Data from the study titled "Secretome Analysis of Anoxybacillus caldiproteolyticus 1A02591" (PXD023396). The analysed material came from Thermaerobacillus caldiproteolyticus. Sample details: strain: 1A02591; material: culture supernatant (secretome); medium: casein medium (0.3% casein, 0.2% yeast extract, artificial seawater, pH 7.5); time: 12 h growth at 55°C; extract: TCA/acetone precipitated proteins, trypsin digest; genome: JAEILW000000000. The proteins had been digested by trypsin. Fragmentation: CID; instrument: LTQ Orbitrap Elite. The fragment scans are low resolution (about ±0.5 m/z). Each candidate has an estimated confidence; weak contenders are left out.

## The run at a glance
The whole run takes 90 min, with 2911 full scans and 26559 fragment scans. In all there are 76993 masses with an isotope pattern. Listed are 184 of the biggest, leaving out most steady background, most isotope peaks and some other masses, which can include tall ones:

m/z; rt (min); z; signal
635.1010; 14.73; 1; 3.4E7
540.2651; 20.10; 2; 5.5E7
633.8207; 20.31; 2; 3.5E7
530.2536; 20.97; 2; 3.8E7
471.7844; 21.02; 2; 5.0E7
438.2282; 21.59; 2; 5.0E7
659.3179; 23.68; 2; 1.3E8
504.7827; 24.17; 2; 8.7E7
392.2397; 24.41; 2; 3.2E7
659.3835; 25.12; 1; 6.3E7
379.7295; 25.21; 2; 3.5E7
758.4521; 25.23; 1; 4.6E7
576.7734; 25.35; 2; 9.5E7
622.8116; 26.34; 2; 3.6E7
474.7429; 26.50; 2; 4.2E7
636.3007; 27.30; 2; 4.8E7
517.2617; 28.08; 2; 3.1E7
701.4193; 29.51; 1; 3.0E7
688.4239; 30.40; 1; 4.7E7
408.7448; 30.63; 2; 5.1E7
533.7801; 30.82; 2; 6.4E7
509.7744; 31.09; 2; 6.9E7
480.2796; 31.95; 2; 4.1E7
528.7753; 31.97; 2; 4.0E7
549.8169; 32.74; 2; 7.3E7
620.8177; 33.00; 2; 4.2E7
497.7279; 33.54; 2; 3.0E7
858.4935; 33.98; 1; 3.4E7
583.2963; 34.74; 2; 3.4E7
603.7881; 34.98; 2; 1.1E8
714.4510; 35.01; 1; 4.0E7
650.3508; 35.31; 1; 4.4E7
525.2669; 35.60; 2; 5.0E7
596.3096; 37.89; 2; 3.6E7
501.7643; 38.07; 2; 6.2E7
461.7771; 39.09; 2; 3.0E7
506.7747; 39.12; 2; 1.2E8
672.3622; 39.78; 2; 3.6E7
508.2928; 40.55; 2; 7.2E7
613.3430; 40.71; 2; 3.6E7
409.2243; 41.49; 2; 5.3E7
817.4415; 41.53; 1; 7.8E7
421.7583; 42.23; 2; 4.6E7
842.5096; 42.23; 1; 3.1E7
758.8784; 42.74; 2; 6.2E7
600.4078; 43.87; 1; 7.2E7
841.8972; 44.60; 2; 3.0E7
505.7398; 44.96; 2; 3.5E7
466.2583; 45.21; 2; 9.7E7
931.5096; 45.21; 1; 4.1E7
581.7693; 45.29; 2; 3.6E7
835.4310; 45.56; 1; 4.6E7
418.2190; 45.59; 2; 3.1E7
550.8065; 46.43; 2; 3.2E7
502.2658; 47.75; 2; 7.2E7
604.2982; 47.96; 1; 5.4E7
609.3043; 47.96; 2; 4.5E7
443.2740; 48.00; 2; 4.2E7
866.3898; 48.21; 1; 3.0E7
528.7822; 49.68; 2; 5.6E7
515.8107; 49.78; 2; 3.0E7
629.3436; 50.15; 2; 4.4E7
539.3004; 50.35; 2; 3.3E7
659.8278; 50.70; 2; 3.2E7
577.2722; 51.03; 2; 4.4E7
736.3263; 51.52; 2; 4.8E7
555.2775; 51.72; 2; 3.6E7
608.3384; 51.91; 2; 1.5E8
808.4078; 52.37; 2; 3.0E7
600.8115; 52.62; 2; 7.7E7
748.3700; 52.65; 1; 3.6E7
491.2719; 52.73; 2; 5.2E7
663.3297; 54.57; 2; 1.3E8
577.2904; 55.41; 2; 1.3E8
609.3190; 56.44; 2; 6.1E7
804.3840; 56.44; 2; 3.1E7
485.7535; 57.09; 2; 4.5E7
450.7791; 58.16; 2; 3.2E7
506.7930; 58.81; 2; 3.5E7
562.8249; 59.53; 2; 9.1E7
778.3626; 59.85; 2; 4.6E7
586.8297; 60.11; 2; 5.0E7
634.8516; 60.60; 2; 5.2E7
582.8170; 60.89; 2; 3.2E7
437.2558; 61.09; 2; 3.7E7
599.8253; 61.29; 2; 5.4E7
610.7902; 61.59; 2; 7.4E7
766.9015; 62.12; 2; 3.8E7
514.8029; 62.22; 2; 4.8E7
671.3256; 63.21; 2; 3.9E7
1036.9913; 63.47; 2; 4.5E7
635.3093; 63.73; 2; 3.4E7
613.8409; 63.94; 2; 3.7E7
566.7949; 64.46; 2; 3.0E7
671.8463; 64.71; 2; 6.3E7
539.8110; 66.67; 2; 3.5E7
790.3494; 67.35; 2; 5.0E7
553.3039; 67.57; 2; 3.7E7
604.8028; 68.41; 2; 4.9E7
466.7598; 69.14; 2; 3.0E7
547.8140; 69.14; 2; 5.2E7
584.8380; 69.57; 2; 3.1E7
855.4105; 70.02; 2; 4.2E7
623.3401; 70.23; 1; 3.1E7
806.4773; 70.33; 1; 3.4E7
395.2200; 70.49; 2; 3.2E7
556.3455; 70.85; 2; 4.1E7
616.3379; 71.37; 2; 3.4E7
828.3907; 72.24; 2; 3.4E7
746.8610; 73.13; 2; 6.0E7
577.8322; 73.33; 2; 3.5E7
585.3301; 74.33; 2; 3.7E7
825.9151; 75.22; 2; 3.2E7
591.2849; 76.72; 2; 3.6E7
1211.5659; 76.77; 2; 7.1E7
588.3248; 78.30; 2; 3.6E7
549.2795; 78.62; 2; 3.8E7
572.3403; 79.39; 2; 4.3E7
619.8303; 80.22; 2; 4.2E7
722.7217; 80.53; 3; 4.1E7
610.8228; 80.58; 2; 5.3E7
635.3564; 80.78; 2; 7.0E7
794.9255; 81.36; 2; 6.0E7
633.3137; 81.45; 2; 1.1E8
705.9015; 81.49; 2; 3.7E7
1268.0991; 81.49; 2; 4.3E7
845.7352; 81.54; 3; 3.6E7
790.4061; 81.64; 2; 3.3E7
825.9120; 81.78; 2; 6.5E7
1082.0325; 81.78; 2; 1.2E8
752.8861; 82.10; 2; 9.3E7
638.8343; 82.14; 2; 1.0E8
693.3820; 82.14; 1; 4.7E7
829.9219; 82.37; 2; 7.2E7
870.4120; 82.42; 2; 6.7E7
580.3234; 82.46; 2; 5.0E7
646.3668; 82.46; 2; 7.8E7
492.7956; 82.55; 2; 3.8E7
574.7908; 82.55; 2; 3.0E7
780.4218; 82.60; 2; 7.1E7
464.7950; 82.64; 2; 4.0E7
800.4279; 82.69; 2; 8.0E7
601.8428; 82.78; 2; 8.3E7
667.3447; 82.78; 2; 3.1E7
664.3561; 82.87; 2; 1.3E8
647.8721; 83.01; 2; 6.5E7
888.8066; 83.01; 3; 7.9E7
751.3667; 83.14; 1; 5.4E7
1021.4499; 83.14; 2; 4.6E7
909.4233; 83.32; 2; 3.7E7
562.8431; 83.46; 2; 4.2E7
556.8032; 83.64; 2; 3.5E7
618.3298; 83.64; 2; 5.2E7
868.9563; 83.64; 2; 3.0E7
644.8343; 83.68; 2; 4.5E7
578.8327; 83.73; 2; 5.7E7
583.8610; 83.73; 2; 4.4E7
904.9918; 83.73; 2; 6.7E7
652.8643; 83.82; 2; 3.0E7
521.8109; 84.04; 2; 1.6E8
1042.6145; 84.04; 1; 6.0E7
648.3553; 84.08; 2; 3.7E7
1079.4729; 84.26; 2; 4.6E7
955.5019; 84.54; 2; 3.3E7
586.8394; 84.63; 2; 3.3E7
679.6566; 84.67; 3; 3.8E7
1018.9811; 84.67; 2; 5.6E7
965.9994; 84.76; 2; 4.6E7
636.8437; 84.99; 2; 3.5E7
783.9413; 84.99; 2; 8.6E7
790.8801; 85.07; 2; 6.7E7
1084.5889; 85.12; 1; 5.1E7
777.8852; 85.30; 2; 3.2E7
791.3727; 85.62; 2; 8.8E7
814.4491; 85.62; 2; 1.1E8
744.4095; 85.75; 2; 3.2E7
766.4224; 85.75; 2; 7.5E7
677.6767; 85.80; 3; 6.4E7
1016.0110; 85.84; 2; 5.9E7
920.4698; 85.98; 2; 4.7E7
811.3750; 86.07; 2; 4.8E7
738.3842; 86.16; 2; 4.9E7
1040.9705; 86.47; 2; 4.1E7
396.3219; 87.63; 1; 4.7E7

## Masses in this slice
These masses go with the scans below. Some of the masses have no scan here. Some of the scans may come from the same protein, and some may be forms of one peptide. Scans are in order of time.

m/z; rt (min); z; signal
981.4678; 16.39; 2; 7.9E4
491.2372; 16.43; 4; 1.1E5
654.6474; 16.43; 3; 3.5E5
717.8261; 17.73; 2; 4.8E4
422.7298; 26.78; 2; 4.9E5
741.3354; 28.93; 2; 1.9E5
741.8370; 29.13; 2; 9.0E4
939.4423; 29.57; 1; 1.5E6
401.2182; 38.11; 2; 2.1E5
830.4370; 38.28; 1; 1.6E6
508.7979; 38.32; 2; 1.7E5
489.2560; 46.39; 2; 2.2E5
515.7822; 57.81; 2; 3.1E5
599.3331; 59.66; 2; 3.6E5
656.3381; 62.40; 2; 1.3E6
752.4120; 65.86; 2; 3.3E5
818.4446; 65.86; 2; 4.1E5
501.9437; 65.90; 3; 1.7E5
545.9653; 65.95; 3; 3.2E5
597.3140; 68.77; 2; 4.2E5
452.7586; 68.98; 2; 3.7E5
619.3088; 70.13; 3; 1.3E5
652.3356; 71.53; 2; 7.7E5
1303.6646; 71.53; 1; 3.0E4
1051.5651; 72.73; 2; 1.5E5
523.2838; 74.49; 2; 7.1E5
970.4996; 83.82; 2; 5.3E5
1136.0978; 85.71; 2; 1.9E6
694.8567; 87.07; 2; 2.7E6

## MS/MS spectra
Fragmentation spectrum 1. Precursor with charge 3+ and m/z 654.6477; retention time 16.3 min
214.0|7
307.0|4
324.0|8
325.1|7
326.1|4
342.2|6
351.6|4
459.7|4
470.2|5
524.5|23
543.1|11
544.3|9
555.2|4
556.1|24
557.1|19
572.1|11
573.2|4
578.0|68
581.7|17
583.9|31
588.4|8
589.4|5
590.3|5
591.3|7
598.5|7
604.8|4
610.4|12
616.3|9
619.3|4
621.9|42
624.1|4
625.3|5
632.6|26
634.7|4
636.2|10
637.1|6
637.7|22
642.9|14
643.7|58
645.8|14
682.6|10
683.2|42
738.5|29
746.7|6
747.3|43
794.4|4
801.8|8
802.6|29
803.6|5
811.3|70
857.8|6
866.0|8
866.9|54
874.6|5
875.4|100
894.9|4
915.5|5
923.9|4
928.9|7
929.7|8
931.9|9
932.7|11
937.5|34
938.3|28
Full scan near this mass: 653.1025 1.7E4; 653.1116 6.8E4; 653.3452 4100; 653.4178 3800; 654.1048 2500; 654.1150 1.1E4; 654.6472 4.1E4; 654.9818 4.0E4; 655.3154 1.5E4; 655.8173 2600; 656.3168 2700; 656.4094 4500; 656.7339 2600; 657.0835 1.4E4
Peak assignments: 214.0 b2, 342.2 b3, 459.7 y8++, 470.2 b4, 524.5 y9++, 581.7 y10++, 583.9 y15+++, 598.5 b5, 621.9 y16+++ or b11-H2O++, 632.6 y11++, 683.2 y12++, 747.3 y13++, 811.3 y14++, 915.5 b8, 931.9 y16++
Plausible peptides:
1) VNQQQTTDETDREGGKR (confidence 99%)

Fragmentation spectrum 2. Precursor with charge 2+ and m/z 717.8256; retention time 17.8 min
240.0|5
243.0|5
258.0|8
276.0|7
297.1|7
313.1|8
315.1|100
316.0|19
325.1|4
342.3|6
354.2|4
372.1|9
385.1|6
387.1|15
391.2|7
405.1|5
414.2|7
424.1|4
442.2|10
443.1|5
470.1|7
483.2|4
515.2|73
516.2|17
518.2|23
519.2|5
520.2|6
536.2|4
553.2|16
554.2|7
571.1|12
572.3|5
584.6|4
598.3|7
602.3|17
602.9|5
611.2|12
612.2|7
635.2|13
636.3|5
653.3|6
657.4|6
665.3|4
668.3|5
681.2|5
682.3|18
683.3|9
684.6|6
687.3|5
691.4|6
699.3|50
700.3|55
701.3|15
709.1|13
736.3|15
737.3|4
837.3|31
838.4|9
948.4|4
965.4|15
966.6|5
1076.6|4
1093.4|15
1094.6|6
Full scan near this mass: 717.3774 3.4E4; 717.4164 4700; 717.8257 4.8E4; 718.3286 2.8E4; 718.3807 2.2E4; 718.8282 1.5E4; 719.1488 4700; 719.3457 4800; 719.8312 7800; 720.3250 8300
Relative to scan 1, this peptide measures about 527.28 Da lighter. Shared peaks include that scan's b3, b4 and b5. Moved by the same mass, divided by the ion's charge: that scan's y13++ to 483.2 (y8++ here), y16++ to 668.3 (y11++ here).
Peak assignments: 325.1 b3-NH3, 342.3 b3, 391.2 y3, 442.2 a4, 470.1 b4, 483.2 y8++, 520.2 y4, 598.3 b5, 602.3 y10-H2O++, 611.2 y10++, 635.2 y5, 636.3 y5 M+1, 668.3 y11++, 681.2 b6-H2O, 682.3 b6-NH3, 683.3 b6-NH3 M+1, 699.3 b6, 709.1 p-H2O++, 736.3 y6, 737.3 y6 M+1, 837.3 y7, 838.4 y7 M+1, 948.4 y8-NH3, 965.4 y8, 966.6 y8 M+1, 1093.4 y9
Plausible peptides:
1) VNQQQTTDETDR (confidence 99%)

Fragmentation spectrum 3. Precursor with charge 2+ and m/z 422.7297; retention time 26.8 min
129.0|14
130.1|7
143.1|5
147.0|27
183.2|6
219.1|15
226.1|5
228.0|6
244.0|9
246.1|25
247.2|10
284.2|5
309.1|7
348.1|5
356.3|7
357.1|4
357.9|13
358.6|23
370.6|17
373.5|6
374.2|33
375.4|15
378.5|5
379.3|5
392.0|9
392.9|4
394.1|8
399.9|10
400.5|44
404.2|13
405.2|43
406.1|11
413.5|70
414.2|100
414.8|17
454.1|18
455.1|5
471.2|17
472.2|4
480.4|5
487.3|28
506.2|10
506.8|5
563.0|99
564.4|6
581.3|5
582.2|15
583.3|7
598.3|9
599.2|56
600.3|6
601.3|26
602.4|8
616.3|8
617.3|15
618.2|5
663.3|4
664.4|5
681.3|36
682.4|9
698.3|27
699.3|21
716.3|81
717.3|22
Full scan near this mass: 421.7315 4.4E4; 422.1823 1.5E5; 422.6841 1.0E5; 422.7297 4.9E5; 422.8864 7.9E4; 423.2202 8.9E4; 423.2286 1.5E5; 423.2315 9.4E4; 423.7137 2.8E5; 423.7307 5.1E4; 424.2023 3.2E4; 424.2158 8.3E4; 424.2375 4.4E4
Peak assignments: 129.0 b2, 147.0 y1, 226.1 b3-H2O, 244.0 b3, 246.1 y2, 356.3 y3-H2O, 358.6 y6++, 374.2 y3, 414.2 p-H2O++, 454.1 b5-NH3, 455.1 b5-NH3 M+1, 471.2 b5, 472.2 b5 M+1, 487.3 y4, 581.3 b6-H2O, 582.2 b6-NH3, 599.2 b6, 600.3 b6 M+1, 601.3 y5, 602.4 y5 M+1, 681.3 b7-NH3, 682.4 b7-NH3 M+1, 698.3 b7, 716.3 y6, 717.3 y6 M+1
Plausible peptides:
1) GADNLQVK (confidence 99%)

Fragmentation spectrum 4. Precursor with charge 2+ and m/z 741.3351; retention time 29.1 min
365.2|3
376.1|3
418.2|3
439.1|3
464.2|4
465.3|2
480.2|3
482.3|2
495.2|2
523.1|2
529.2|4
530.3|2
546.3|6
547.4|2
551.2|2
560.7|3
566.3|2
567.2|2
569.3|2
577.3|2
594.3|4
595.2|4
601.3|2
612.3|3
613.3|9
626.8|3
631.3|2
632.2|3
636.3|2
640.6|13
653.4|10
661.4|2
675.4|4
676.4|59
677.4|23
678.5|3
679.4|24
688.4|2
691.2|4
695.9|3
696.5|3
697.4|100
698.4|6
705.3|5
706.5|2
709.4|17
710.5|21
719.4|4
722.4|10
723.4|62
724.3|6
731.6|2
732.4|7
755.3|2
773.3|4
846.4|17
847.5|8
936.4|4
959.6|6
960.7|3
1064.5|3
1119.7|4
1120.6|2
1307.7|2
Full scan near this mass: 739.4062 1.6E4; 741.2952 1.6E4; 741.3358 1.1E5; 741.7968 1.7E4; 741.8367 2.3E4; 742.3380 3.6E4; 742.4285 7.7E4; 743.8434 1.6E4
Peak assignments: 418.2 y4, 523.1 b4, 529.2 y5-NH3, 530.3 y5-NH3 M+1, 546.3 y5, 547.4 y5 M+1, 636.3 b5, 640.6 y10++, 709.4 y6, 732.4 p-H2O++, 755.3 b6-H2O, 773.3 b6, 846.4 y7, 847.5 y7 M+1, 936.4 b7, 959.6 y8, 960.7 y8 M+1, 1064.5 b8, 1119.7 y9, 1120.6 y9 M+1, 1307.7 b11
Plausible peptides:
1) TTC[Carbamidomethyl]C[Carbamidomethyl]LHYQTAAR (confidence 99%)

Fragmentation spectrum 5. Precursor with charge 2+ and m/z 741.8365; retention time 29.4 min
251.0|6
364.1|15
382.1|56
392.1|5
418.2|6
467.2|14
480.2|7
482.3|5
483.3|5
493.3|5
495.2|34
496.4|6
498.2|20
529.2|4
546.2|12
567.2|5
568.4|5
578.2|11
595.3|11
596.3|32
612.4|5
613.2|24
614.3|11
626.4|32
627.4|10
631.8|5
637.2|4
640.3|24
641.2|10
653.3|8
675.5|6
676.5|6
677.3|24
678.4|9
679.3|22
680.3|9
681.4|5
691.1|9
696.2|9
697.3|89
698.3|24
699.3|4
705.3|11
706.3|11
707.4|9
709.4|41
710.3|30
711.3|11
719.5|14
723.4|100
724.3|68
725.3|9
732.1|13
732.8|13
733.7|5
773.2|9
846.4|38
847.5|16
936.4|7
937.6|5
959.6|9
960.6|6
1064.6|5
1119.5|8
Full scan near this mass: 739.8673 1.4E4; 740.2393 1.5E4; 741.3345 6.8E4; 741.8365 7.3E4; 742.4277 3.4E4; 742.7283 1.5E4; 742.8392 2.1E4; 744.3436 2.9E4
Peak assignments: 418.2 y4, 480.2 y8++, 495.2 a4, 529.2 y5-NH3, 546.2 y5, 640.3 y10++, 691.1 y11++, 709.4 y6, 732.1 p-H2O++, 773.2 b6, 846.4 y7, 847.5 y7 M+1, 936.4 b7, 937.6 b7 M+1, 959.6 y8, 960.6 y8 M+1, 1064.6 b8, 1119.5 y9
Plausible peptides:
1) TTC[Carbamidomethyl]C[Carbamidomethyl]LHYQTAAR with an M+1 precursor (confidence 99%)

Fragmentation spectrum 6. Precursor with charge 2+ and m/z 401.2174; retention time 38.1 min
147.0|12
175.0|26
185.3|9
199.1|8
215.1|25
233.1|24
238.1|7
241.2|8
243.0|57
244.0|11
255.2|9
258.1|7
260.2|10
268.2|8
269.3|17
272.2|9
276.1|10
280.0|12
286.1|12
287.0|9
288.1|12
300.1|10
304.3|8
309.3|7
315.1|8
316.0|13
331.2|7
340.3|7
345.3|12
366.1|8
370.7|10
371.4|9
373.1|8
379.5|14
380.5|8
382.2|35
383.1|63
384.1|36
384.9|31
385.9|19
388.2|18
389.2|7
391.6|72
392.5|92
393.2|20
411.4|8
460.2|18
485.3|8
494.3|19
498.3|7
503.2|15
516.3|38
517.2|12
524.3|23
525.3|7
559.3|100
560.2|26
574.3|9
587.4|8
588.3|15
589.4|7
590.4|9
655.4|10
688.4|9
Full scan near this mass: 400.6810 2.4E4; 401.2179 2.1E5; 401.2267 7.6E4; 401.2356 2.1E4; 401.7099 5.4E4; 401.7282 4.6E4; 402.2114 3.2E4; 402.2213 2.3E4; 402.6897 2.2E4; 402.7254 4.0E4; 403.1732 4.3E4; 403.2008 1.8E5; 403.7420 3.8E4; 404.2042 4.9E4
Peak assignments: none made
Plausible peptides: unassigned

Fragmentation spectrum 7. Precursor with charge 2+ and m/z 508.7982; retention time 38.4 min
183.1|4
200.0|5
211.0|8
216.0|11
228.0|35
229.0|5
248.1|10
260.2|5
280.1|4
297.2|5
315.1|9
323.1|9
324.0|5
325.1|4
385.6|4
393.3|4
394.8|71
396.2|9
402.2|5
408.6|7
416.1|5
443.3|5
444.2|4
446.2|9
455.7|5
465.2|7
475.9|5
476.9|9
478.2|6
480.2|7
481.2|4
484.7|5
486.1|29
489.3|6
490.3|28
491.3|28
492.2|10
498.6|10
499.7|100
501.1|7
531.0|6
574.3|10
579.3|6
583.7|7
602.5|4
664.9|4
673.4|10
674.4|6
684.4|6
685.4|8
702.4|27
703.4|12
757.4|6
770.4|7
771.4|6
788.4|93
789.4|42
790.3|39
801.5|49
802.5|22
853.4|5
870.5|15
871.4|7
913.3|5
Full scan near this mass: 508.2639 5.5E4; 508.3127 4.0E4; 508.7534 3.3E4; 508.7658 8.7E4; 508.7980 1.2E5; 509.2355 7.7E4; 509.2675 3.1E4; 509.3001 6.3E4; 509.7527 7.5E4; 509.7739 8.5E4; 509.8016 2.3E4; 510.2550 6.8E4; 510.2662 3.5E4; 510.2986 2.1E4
Peak assignments: 216.0 b2, 260.2 y2, 297.2 b3-H2O, 315.1 b3, 443.3 b4, 446.2 y3, 499.7 p-H2O++, 574.3 y4, 684.4 y5-H2O, 685.4 y5-NH3, 702.4 y5, 703.4 y5 M+1, 757.4 b6, 801.5 y6, 802.5 y6 M+1, 853.4 b7-NH3, 870.5 b7, 871.4 b7 M+1
Plausible peptides:
1) SKVQQWIK (confidence 99%)

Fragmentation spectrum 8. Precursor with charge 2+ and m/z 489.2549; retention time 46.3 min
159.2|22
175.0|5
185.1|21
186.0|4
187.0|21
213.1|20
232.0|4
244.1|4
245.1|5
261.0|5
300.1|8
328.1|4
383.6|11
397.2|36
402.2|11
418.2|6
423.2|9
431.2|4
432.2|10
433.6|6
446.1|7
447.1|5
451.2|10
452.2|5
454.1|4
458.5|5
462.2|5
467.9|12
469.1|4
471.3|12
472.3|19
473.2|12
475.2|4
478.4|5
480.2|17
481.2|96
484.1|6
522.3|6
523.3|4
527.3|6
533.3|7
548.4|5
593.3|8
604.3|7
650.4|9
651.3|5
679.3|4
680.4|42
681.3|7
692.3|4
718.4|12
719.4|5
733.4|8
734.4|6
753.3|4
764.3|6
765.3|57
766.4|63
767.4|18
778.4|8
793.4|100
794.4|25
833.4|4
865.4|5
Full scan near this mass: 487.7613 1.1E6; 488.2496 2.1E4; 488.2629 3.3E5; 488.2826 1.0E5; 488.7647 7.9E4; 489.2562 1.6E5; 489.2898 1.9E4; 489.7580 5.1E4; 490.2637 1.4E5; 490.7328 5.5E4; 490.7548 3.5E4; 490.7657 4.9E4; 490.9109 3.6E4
Peak assignments: 175.0 y1, 185.1 a2, 213.1 b2, 300.1 a3, 328.1 b3, 451.2 y3, 480.2 p-H2O++, 481.2 p-NH3++, 522.3 y4, 527.3 b5, 650.4 y5, 651.3 y5 M+1, 765.3 y6
Plausible peptides:
1) LVDQAFER (confidence 50%)

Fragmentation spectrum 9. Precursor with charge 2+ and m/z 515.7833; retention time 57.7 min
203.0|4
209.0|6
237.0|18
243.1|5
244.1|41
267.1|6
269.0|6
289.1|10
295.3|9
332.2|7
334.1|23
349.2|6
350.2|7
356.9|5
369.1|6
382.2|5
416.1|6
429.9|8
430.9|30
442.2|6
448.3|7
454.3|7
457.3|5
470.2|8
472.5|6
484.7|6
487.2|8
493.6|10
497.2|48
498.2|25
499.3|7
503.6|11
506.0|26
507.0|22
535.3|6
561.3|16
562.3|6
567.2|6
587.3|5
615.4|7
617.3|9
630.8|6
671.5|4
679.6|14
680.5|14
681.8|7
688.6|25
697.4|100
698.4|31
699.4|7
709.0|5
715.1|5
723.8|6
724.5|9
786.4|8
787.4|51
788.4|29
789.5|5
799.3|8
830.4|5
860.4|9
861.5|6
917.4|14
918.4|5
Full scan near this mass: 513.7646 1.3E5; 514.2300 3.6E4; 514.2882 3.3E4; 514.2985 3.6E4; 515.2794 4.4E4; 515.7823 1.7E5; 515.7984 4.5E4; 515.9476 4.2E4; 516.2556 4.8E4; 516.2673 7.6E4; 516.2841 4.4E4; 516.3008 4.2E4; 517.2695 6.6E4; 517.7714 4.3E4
Peak assignments: 244.1 y2, 334.1 b3, 349.2 y7++, 416.1 y4, 430.9 y8++, 470.2 y5-NH3, 487.2 y5, 587.3 a6, 615.4 b6, 697.4 y7, 698.4 y7 M+1, 787.4 b8, 788.4 b8 M+1, 860.4 y8, 861.5 y8 M+1, 917.4 y9, 918.4 y9 M+1
Plausible peptides:
1) IGYPLAGDPK (confidence 99%)

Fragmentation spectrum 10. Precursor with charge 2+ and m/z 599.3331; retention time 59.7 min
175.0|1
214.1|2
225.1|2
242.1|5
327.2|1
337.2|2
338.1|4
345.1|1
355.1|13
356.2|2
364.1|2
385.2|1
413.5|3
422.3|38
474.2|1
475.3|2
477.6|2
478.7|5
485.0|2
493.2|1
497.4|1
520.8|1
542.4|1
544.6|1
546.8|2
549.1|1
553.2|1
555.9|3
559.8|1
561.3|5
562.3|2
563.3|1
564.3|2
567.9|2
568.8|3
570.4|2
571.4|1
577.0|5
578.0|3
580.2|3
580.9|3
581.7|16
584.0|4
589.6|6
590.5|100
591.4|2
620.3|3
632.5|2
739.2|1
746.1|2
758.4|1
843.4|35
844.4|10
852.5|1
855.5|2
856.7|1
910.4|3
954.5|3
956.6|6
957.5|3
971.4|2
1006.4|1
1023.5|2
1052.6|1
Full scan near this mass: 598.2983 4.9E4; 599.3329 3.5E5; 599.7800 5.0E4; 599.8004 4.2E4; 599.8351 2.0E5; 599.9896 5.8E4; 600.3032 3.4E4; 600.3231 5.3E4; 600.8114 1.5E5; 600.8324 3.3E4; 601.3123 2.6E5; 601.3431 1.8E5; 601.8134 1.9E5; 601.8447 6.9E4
Peak assignments: 225.1 b2-NH3, 242.1 b2, 338.1 b3-NH3, 355.1 b3, 356.2 b3 M+1, 422.3 y8++, 478.7 y9++, 561.3 y5, 562.3 y5 M+1, 590.5 p-H2O++, 620.3 b6-NH3, 843.4 y8, 844.4 y8 M+1, 956.6 y9, 957.5 y9 M+1
Plausible peptides:
1) QLLPNASEAVR (confidence 99%)

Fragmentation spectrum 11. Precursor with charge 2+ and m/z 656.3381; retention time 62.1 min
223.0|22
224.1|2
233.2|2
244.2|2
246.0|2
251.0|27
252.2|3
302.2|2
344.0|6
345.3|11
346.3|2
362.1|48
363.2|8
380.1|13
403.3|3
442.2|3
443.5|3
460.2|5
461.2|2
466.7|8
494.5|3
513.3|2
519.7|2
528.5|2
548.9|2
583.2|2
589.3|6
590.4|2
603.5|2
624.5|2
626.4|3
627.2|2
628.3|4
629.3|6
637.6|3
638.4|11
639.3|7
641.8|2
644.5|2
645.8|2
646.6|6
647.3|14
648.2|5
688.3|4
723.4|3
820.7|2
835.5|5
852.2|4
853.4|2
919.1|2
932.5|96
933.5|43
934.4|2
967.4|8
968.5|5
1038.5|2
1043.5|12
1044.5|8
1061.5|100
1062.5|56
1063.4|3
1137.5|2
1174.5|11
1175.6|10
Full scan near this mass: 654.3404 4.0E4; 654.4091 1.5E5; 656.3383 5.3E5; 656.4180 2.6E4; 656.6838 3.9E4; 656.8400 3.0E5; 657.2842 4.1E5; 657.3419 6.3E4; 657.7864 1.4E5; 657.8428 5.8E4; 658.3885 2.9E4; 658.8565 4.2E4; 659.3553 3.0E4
Peak assignments: 223.0 a2, 233.2 b2-H2O, 251.0 b2, 345.3 y3, 362.1 b3-H2O or b6++, 380.1 b3, 442.2 y4-H2O, 460.2 y4, 461.2 y4 M+1, 466.7 y8++, 589.3 y5, 590.4 y5 M+1, 647.3 p-H2O++, 688.3 y6, 723.4 b6, 835.5 y7, 932.5 y8, 933.5 y8 M+1, 967.4 b8, 968.5 b8 M+1, 1038.5 b9, 1043.5 y9-H2O, 1061.5 y9, 1062.5 y9 M+1, 1137.5 b10, 1174.5 y10, 1175.6 y10 M+1
Plausible peptides:
1) HIEPFVEDAVR (confidence 99%)

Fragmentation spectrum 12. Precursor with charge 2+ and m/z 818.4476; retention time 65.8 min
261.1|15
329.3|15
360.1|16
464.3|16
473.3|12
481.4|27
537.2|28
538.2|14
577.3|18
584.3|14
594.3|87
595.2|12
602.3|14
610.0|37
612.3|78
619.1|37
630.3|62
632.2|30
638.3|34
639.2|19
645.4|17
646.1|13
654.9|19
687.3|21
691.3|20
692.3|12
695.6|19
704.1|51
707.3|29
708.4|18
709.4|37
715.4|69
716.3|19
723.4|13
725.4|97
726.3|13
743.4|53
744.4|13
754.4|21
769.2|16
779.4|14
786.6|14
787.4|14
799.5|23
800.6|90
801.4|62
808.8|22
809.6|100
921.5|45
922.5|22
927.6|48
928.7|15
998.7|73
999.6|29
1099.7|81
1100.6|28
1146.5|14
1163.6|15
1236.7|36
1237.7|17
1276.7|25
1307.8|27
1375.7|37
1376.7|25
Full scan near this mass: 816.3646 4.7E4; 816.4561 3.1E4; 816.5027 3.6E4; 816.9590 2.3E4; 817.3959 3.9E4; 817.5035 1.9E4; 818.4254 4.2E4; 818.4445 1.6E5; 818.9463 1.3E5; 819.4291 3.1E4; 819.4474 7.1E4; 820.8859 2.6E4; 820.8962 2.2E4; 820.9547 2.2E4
Peak assignments: 261.1 y2, 329.3 b3, 360.1 y3, 464.3 y8++, 473.3 y4, 537.2 b5, 584.3 y5-NH3, 619.1 y11++, 638.3 b6, 639.2 b6 M+1, 691.3 b7-H2O, 704.1 y13++, 709.4 b7, 715.4 y6, 716.3 y6 M+1, 809.6 p-H2O++, 921.5 b9, 922.5 b9 M+1, 927.6 y8, 928.7 y8 M+1, 998.7 y9, 999.6 y9 M+1, 1099.7 y10, 1100.6 y10 M+1, 1146.5 b11-NH3, 1163.6 b11, 1236.7 y11, 1237.7 y11 M+1, 1276.7 b12, 1307.8 y12, 1375.7 b13, 1376.7 b13 M+1
Plausible peptides:
1) NDVAHTALVNQLVNK (confidence 99%)

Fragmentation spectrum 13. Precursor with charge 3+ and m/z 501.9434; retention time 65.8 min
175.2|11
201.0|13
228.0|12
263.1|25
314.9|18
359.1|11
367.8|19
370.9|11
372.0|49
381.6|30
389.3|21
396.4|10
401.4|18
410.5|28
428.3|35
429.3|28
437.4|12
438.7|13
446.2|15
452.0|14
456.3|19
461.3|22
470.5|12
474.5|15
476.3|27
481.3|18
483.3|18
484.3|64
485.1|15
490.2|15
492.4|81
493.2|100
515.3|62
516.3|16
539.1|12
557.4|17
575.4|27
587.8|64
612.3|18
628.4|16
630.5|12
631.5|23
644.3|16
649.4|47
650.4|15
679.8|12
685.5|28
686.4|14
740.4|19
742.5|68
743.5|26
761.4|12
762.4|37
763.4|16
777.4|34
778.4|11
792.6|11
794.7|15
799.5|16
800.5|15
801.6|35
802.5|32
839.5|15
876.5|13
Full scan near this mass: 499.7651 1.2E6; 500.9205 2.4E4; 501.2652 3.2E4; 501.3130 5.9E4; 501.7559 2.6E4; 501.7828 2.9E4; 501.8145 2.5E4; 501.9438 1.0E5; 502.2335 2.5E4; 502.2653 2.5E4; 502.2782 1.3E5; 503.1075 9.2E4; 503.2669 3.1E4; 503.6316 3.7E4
Peak assignments: 314.9 y6++, 372.0 y8++, 381.6 b6++, 428.3 y4, 438.7 b8++, 515.3 y5, 516.3 y5 M+1, 539.1 b10++, 587.8 b11++, 628.4 y6, 649.4 b5, 650.4 b5 M+1, 685.5 y7, 686.4 y7 M+1, 742.5 y8, 743.5 y8 M+1, 762.4 b6, 763.4 b6 M+1, 876.5 b8
Plausible peptides:
1) ERYEAIGGISPLAK (confidence 99%)

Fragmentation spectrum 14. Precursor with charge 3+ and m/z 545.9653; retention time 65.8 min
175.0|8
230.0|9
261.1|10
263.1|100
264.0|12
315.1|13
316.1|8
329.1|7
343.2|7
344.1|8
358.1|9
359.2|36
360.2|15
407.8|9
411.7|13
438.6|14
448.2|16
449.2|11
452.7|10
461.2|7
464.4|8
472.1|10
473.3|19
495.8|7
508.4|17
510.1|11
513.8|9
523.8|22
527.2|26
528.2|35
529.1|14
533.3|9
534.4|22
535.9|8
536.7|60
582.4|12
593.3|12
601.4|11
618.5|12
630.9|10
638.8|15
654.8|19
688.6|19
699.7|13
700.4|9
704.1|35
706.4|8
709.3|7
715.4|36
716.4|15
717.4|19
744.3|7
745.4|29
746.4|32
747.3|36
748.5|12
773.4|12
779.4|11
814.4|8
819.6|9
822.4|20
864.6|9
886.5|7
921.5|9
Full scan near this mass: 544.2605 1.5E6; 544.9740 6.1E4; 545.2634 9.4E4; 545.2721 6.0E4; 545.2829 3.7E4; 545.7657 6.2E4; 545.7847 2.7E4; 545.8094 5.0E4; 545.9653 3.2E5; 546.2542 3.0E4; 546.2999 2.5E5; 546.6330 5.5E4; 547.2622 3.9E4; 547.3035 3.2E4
Same neutral mass as scan 12, at another charge and at about the same time. Shared peaks include that scan's b3, b7, b9, y2, y4, y6, y8++ and y13++.
Peak assignments: 230.0 b2, 261.1 y2, 329.1 b3, 343.2 y3-NH3, 407.8 y7++, 411.7 b8++, 461.2 b9++, 464.4 y8++, 473.3 y4, 582.4 b11++, 601.4 y5, 638.8 b12++, 688.6 b13++, 704.1 y13++, 709.3 b7, 715.4 y6, 716.4 y6 M+1, 745.4 b14++, 814.4 y7, 822.4 b8, 921.5 b9
Plausible peptides:
1) NDVAHTALVNQLVNK (confidence 99%)

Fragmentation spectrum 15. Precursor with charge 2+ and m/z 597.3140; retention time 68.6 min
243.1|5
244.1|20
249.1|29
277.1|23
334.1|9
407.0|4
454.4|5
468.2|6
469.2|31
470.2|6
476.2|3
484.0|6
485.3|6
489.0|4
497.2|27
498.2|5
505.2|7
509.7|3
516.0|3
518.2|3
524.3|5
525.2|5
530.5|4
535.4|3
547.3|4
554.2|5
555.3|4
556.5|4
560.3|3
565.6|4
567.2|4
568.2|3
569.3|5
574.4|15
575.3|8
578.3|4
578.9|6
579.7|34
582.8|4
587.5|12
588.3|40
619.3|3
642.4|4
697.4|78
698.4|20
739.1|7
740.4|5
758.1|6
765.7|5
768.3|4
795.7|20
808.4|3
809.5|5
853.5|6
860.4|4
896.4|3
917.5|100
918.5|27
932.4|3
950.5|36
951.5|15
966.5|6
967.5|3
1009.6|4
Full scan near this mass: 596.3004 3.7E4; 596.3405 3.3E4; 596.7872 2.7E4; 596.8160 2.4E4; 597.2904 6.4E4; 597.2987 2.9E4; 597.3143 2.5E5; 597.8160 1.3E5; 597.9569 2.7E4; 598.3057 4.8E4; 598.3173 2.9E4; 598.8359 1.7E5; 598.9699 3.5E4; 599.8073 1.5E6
Relative to scan 9, the neutral mass is about 163.06 Da heavier. The peaks in common include that scan's y2, y7, y8 and y9. Moved by the same mass: that scan's b3 to 497.2 (b4 here), b8 to 950.5 (b9 here).
Peak assignments: 244.1 y2, 249.1 a2, 277.1 b2, 334.1 b3, 469.2 a4, 497.2 b4, 498.2 b4 M+1, 588.3 p-H2O++, 697.4 y7, 698.4 y7 M+1, 860.4 y8, 917.5 y9, 918.5 y9 M+1, 932.4 b9-H2O, 950.5 b9, 951.5 b9 M+1
Plausible peptides:
1) YIGYPLAGDPK (confidence 75%)

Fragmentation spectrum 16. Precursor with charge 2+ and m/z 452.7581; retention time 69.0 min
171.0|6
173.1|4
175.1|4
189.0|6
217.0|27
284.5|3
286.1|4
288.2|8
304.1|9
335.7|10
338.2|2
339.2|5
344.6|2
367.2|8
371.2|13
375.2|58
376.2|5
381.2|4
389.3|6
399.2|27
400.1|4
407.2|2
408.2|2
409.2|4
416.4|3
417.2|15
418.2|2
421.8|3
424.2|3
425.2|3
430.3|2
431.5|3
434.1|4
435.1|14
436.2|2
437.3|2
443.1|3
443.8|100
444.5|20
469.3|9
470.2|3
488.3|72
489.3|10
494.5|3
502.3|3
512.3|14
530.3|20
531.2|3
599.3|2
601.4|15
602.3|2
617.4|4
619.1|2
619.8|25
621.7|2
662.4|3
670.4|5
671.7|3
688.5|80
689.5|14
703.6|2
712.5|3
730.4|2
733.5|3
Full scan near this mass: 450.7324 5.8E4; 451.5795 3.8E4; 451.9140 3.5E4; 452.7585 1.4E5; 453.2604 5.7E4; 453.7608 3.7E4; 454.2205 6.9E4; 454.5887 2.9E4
Peak assignments: 175.1 y1, 189.0 a2, 217.0 b2, 286.1 b3-H2O, 288.2 y2, 304.1 b3, 335.7 y6-H2O++, 375.2 y3, 376.2 y3 M+1, 399.2 b4-H2O, 400.1 b4-H2O M+1, 417.2 b4, 418.2 b4 M+1, 443.8 p-H2O++, 488.3 y4, 489.3 y4 M+1, 502.3 a5, 512.3 b5-H2O, 530.3 b5, 531.2 b5 M+1, 599.3 b6-H2O, 601.4 y5, 602.3 y5 M+1, 617.4 b6, 670.4 y6-H2O, 688.5 y6, 689.5 y6 M+1, 730.4 b7
Plausible peptides:
1) TDSLLSIR (confidence 99%)

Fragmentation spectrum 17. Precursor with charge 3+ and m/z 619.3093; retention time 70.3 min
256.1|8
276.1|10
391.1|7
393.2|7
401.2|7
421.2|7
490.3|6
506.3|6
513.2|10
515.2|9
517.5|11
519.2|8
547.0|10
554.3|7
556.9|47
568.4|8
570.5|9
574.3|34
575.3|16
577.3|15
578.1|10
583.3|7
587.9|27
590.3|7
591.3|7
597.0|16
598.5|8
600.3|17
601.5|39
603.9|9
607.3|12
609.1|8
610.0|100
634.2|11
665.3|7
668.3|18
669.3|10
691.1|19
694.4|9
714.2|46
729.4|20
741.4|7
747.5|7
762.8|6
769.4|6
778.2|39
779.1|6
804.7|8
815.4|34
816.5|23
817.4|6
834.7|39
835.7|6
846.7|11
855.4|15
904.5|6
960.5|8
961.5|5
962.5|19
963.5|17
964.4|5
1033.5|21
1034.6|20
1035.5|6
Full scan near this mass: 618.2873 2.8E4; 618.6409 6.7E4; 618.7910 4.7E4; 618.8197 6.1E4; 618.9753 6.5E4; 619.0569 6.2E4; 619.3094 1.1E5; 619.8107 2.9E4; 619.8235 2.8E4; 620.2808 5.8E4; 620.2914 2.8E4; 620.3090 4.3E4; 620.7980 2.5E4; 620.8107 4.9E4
Peak assignments: none made
Plausible peptides: none found

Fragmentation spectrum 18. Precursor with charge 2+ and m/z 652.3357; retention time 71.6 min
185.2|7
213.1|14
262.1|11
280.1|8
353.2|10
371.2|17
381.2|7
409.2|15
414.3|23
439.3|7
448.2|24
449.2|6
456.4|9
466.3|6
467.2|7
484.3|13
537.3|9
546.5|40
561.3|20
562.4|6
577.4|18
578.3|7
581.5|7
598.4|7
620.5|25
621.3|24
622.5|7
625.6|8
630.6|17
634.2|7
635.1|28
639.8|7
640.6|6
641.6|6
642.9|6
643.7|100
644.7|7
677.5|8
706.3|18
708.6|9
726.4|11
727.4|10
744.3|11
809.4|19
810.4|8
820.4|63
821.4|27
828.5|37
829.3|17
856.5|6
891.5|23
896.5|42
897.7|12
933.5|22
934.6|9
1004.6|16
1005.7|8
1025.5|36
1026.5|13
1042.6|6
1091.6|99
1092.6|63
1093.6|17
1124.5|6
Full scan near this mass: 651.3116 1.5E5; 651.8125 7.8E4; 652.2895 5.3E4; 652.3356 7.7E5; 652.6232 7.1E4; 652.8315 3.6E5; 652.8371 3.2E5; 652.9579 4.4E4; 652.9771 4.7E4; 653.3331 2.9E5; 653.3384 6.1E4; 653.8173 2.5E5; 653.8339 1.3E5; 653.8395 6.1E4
Peak assignments: 185.2 a2, 213.1 b2, 262.1 y2, 353.2 b4-H2O, 371.2 b4, 448.2 y3, 449.2 y3 M+1, 466.3 b5-H2O, 484.3 b5, 546.5 y9++, 577.4 y4, 578.3 y4 M+1, 581.5 b6-NH3, 598.4 b6, 643.7 p-H2O++, 706.3 y5, 820.4 y6, 821.4 y6 M+1, 828.5 a8, 856.5 b8, 933.5 y7, 934.6 y7 M+1, 1004.6 y8, 1005.7 y8 M+1, 1025.5 b9-NH3, 1026.5 b9-NH3 M+1, 1042.6 b9, 1091.6 y9, 1092.6 y9 M+1
Plausible peptides:
1) VISALNEEWSR (confidence 99%)

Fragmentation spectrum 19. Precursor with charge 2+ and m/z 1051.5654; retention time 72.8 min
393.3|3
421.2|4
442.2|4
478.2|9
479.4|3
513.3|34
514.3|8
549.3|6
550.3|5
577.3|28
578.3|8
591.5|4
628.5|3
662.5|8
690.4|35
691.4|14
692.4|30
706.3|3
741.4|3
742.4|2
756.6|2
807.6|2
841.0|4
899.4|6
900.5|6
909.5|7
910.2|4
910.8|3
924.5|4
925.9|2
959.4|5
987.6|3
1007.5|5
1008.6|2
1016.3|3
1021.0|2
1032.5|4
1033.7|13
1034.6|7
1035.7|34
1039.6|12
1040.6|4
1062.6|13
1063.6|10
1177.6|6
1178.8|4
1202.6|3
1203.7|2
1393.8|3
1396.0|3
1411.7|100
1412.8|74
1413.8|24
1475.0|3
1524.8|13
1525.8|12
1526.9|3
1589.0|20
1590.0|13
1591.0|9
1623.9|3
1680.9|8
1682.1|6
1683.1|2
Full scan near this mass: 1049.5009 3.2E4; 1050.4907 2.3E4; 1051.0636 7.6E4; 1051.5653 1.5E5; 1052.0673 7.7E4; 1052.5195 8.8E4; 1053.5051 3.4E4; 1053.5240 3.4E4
Peak assignments: 393.3 a4, 421.2 b4, 442.2 y4, 478.2 b5, 513.3 y5, 514.3 y5 M+1, 549.3 a6, 577.3 b6, 578.3 b6 M+1, 628.5 y6, 662.5 a7, 690.4 b7, 691.4 b7 M+1, 706.3 y13++, 741.4 y7, 841.0 y16++, 899.4 y9, 909.5 y17++, 924.5 b9, 1039.6 b10, 1040.6 b10 M+1, 1062.6 y10, 1063.6 y10 M+1, 1177.6 y11, 1202.6 b11, 1203.7 b11 M+1, 1411.7 y13, 1412.8 y13 M+1, 1524.8 y14, 1525.8 y14 M+1, 1589.0 b15, 1590.0 b15 M+1, 1623.9 y15, 1680.9 y16
Plausible peptides:
1) AIVHGVIPHDYGTIDAPIGR with an M+1 precursor (confidence 99%)

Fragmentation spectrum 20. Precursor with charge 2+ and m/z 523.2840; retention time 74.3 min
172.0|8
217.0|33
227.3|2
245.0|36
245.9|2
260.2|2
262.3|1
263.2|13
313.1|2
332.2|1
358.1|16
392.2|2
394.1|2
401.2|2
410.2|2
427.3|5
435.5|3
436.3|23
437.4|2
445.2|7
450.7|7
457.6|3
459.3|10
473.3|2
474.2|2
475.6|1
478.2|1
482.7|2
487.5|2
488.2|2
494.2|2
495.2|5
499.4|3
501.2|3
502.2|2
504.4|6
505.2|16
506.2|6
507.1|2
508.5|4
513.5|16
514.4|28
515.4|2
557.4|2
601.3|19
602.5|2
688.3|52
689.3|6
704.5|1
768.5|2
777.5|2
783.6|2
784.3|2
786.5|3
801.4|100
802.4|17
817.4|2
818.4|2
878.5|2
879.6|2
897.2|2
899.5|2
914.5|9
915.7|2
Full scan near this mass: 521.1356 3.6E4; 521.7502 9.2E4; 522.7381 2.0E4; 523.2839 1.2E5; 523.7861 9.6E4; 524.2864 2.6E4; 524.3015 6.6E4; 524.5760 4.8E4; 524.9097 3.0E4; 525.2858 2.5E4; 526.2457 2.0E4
Peak assignments: 217.0 a2, 245.0 b2, 358.1 b3, 427.3 b4-H2O, 445.2 b4, 514.4 p-H2O++, 601.3 y5, 602.5 y5 M+1, 688.3 y6, 689.3 y6 M+1, 801.4 y7, 802.4 y7 M+1, 899.5 b8, 914.5 y8
Plausible peptides:
1) MLLSPDEIK (confidence 99%)

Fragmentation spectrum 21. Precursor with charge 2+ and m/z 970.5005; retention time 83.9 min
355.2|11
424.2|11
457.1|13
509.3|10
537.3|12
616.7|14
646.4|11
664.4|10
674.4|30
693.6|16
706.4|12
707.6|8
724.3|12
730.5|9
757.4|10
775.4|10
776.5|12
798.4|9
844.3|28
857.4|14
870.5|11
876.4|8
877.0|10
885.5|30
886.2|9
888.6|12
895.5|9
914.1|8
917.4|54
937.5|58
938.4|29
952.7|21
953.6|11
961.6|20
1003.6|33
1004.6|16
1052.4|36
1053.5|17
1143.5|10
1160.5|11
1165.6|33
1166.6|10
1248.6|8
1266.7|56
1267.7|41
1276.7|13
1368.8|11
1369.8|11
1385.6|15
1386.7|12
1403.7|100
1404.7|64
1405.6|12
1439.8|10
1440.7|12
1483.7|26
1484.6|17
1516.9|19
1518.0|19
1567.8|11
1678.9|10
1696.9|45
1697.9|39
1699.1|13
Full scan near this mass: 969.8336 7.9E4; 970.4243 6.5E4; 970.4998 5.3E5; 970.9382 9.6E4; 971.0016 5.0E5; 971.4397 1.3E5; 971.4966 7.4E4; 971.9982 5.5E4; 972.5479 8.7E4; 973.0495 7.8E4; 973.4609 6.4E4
Peak assignments: 355.2 y3-H2O, 424.2 b5, 509.3 a6, 537.3 b6, 646.4 y5-H2O or a7, 664.4 y5, 674.4 b7, 757.4 b8-H2O, 775.4 b8, 870.5 b9-H2O, 876.4 y15-H2O++, 885.5 y15++, 888.6 b9, 914.1 y16++, 937.5 y7, 938.4 y7 M+1, 961.6 p-H2O++, 1003.6 b10, 1004.6 b10 M+1, 1052.4 y8, 1053.5 y8 M+1, 1165.6 y9, 1166.6 y9 M+1, 1248.6 y10-H2O, 1266.7 y10, 1267.7 y10 M+1, 1276.7 b12, 1385.6 y11-H2O, 1386.7 y11-H2O M+1, 1403.7 y11, 1404.7 y11 M+1, 1439.8 b13, 1516.9 y12, 1518.0 y12 M+1, 1567.8 b14, 1678.9 b15-H2O, 1696.9 b15, 1697.9 b15 M+1
Plausible peptides:
1) LGGPVIHTIDSWYQEPK (confidence 99%)

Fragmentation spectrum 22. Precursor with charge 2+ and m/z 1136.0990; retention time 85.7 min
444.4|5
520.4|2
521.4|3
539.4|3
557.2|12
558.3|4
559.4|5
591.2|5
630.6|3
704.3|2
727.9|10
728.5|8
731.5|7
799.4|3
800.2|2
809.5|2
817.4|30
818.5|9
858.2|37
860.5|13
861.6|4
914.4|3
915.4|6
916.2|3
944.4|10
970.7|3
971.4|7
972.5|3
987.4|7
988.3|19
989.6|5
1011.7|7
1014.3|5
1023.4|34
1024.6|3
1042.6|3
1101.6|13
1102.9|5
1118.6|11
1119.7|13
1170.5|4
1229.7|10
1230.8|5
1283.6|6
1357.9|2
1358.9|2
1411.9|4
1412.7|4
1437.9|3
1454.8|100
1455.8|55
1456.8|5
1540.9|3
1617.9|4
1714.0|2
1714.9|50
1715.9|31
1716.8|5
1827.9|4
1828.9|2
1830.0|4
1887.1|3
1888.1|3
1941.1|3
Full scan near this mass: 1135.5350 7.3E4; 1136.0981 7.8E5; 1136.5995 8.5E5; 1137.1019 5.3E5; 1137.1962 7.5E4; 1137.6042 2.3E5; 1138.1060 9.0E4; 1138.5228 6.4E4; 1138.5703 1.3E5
Peak assignments: 444.4 y4, 539.4 b6-H2O, 557.2 b6, 558.3 b6 M+1, 559.4 y5, 727.9 y13++, 731.5 y7, 799.4 b8-H2O, 809.5 y14++, 817.4 b8, 818.5 b8 M+1, 858.2 y15++, 860.5 y8, 861.6 y8 M+1, 914.4 b9, 915.4 y16++, 944.4 y17++, 971.4 y9-NH3, 972.5 y9-NH3 M+1, 987.4 y18++, 988.3 y9, 1023.4 y19++, 1042.6 b10, 1101.6 y10, 1170.5 b11, 1229.7 y11, 1230.8 y11 M+1, 1283.6 b12, 1411.9 b13, 1412.7 b13 M+1, 1454.8 y13, 1455.8 y13 M+1, 1540.9 b14, 1617.9 y14, 1714.9 y15, 1715.9 y15 M+1, 1827.9 b17, 1828.9 b17 M+1, 1830.0 y16, 1941.1 b18
Plausible peptides:
1) IIASGDPYPQQLQETADLIAK (confidence 99%)

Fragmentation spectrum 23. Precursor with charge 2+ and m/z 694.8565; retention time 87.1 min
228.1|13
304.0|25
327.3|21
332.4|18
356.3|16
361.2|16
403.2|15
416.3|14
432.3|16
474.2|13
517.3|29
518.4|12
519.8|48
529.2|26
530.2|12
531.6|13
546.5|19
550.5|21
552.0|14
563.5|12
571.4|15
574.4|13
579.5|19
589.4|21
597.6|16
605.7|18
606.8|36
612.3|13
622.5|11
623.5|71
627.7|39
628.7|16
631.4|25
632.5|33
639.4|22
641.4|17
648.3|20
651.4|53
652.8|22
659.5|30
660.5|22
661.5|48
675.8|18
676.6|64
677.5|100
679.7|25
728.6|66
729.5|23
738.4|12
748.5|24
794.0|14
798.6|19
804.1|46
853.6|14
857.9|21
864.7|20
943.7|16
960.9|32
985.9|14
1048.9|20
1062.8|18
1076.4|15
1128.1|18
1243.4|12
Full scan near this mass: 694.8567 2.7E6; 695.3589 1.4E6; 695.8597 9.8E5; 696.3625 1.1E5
Peak assignments: none made
Plausible peptides: no confident match

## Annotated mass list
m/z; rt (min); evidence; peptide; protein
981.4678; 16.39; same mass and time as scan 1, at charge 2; VNQQQTTDETDREGGKR; Stage III sporulation protein AG (A0A7V9Z3K3)
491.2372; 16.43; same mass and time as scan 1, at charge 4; VNQQQTTDETDREGGKR; Stage III sporulation protein AG (A0A7V9Z3K3)
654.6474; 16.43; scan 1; VNQQQTTDETDREGGKR; Stage III sporulation protein AG (A0A7V9Z3K3)
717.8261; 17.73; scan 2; VNQQQTTDETDR; Stage III sporulation protein AG (A0A7V9Z3K3)
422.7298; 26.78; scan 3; GADNLQVK; Stage III sporulation protein AG (A0A7V9Z3K3)
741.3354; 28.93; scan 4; TTC[Carbamidomethyl]C[Carbamidomethyl]LHYQTAAR; Siderophore-iron reductase FhuF (A0A7W0C0F1)
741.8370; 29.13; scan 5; TTC[Carbamidomethyl]C[Carbamidomethyl]LHYQTAAR with an M+1 precursor; Siderophore-iron reductase FhuF (A0A7W0C0F1)
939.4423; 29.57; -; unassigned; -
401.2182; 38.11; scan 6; unassigned; -
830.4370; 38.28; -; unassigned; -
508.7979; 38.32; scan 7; SKVQQWIK; Pseudouridine synthase (A0A7V9Z502)
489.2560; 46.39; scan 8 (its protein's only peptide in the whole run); LVDQAFER (uncertain); 3-oxoacyl-[acyl-carrier protein] reductase (A0A7W0BXP7), if the peptide is right (rests on one peptide)
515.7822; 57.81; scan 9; IGYPLAGDPK; Pseudouridine synthase (A0A7V9Z502)
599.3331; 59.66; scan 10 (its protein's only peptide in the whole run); QLLPNASEAVR; HAD superfamily hydrolase (TIGR01549 family) (A0A7V9Z7K7) (rests on one peptide)
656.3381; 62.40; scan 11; HIEPFVEDAVR; cpfC
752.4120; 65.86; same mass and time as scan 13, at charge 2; ERYEAIGGISPLAK; cpfC
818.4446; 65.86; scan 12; NDVAHTALVNQLVNK; Pseudouridine synthase (A0A7V9Z502)
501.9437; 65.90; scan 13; ERYEAIGGISPLAK; cpfC
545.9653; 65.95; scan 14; NDVAHTALVNQLVNK; Pseudouridine synthase (A0A7V9Z502)
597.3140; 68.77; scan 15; YIGYPLAGDPK (uncertain); Pseudouridine synthase (A0A7V9Z502), if the peptide is right
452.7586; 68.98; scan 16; TDSLLSIR; Siderophore-iron reductase FhuF (A0A7W0C0F1)
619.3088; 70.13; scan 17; unassigned; -
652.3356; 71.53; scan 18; VISALNEEWSR; Pseudouridine synthase (A0A7V9Z502)
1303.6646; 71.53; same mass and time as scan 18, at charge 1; VISALNEEWSR; Pseudouridine synthase (A0A7V9Z502)
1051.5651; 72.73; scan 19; AIVHGVIPHDYGTIDAPIGR with an M+1 precursor; Pseudouridine synthase (A0A7V9Z502)
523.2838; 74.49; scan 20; MLLSPDEIK; Siderophore-iron reductase FhuF (A0A7W0C0F1)
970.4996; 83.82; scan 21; LGGPVIHTIDSWYQEPK; cpfC
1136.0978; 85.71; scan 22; IIASGDPYPQQLQETADLIAK; cpfC
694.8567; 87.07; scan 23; unassigned; -

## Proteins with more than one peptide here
- Scans 1, 2 and 3: 3 peptides of Stage III sporulation protein AG (HNR31_000175, A0A7V9Z3K3, Thermaerobacillus caldiproteolyticus). These scans cover residues 115-131 and 172-179 of its 203 residues.
- Scans 4, 5, 16 and 20: 3 peptides of Siderophore-iron reductase FhuF (HNR31_001987, A0A7W0C0F1, Thermaerobacillus caldiproteolyticus). These scans cover residues 1-9, 21-28 and 219-230 of its 241 residues.
- Scans 7, 9, 12, 14, 18 and 19: 5 peptides of Pseudouridine synthase (HNR31_000833, A0A7V9Z502, Thermaerobacillus caldiproteolyticus). These scans cover residues 20-38, 150-164, 172-191 and 244-253 of its 304 residues. Scan 15 may belong here too.
- Scans 11, 13, 21 and 22: 4 peptides of Coproporphyrin III ferrochelatase (cpfC, A0A7W0BZU6, Thermaerobacillus caldiproteolyticus). These scans cover residues 45-58, 88-98, 136-152 and 189-209 of its 311 residues.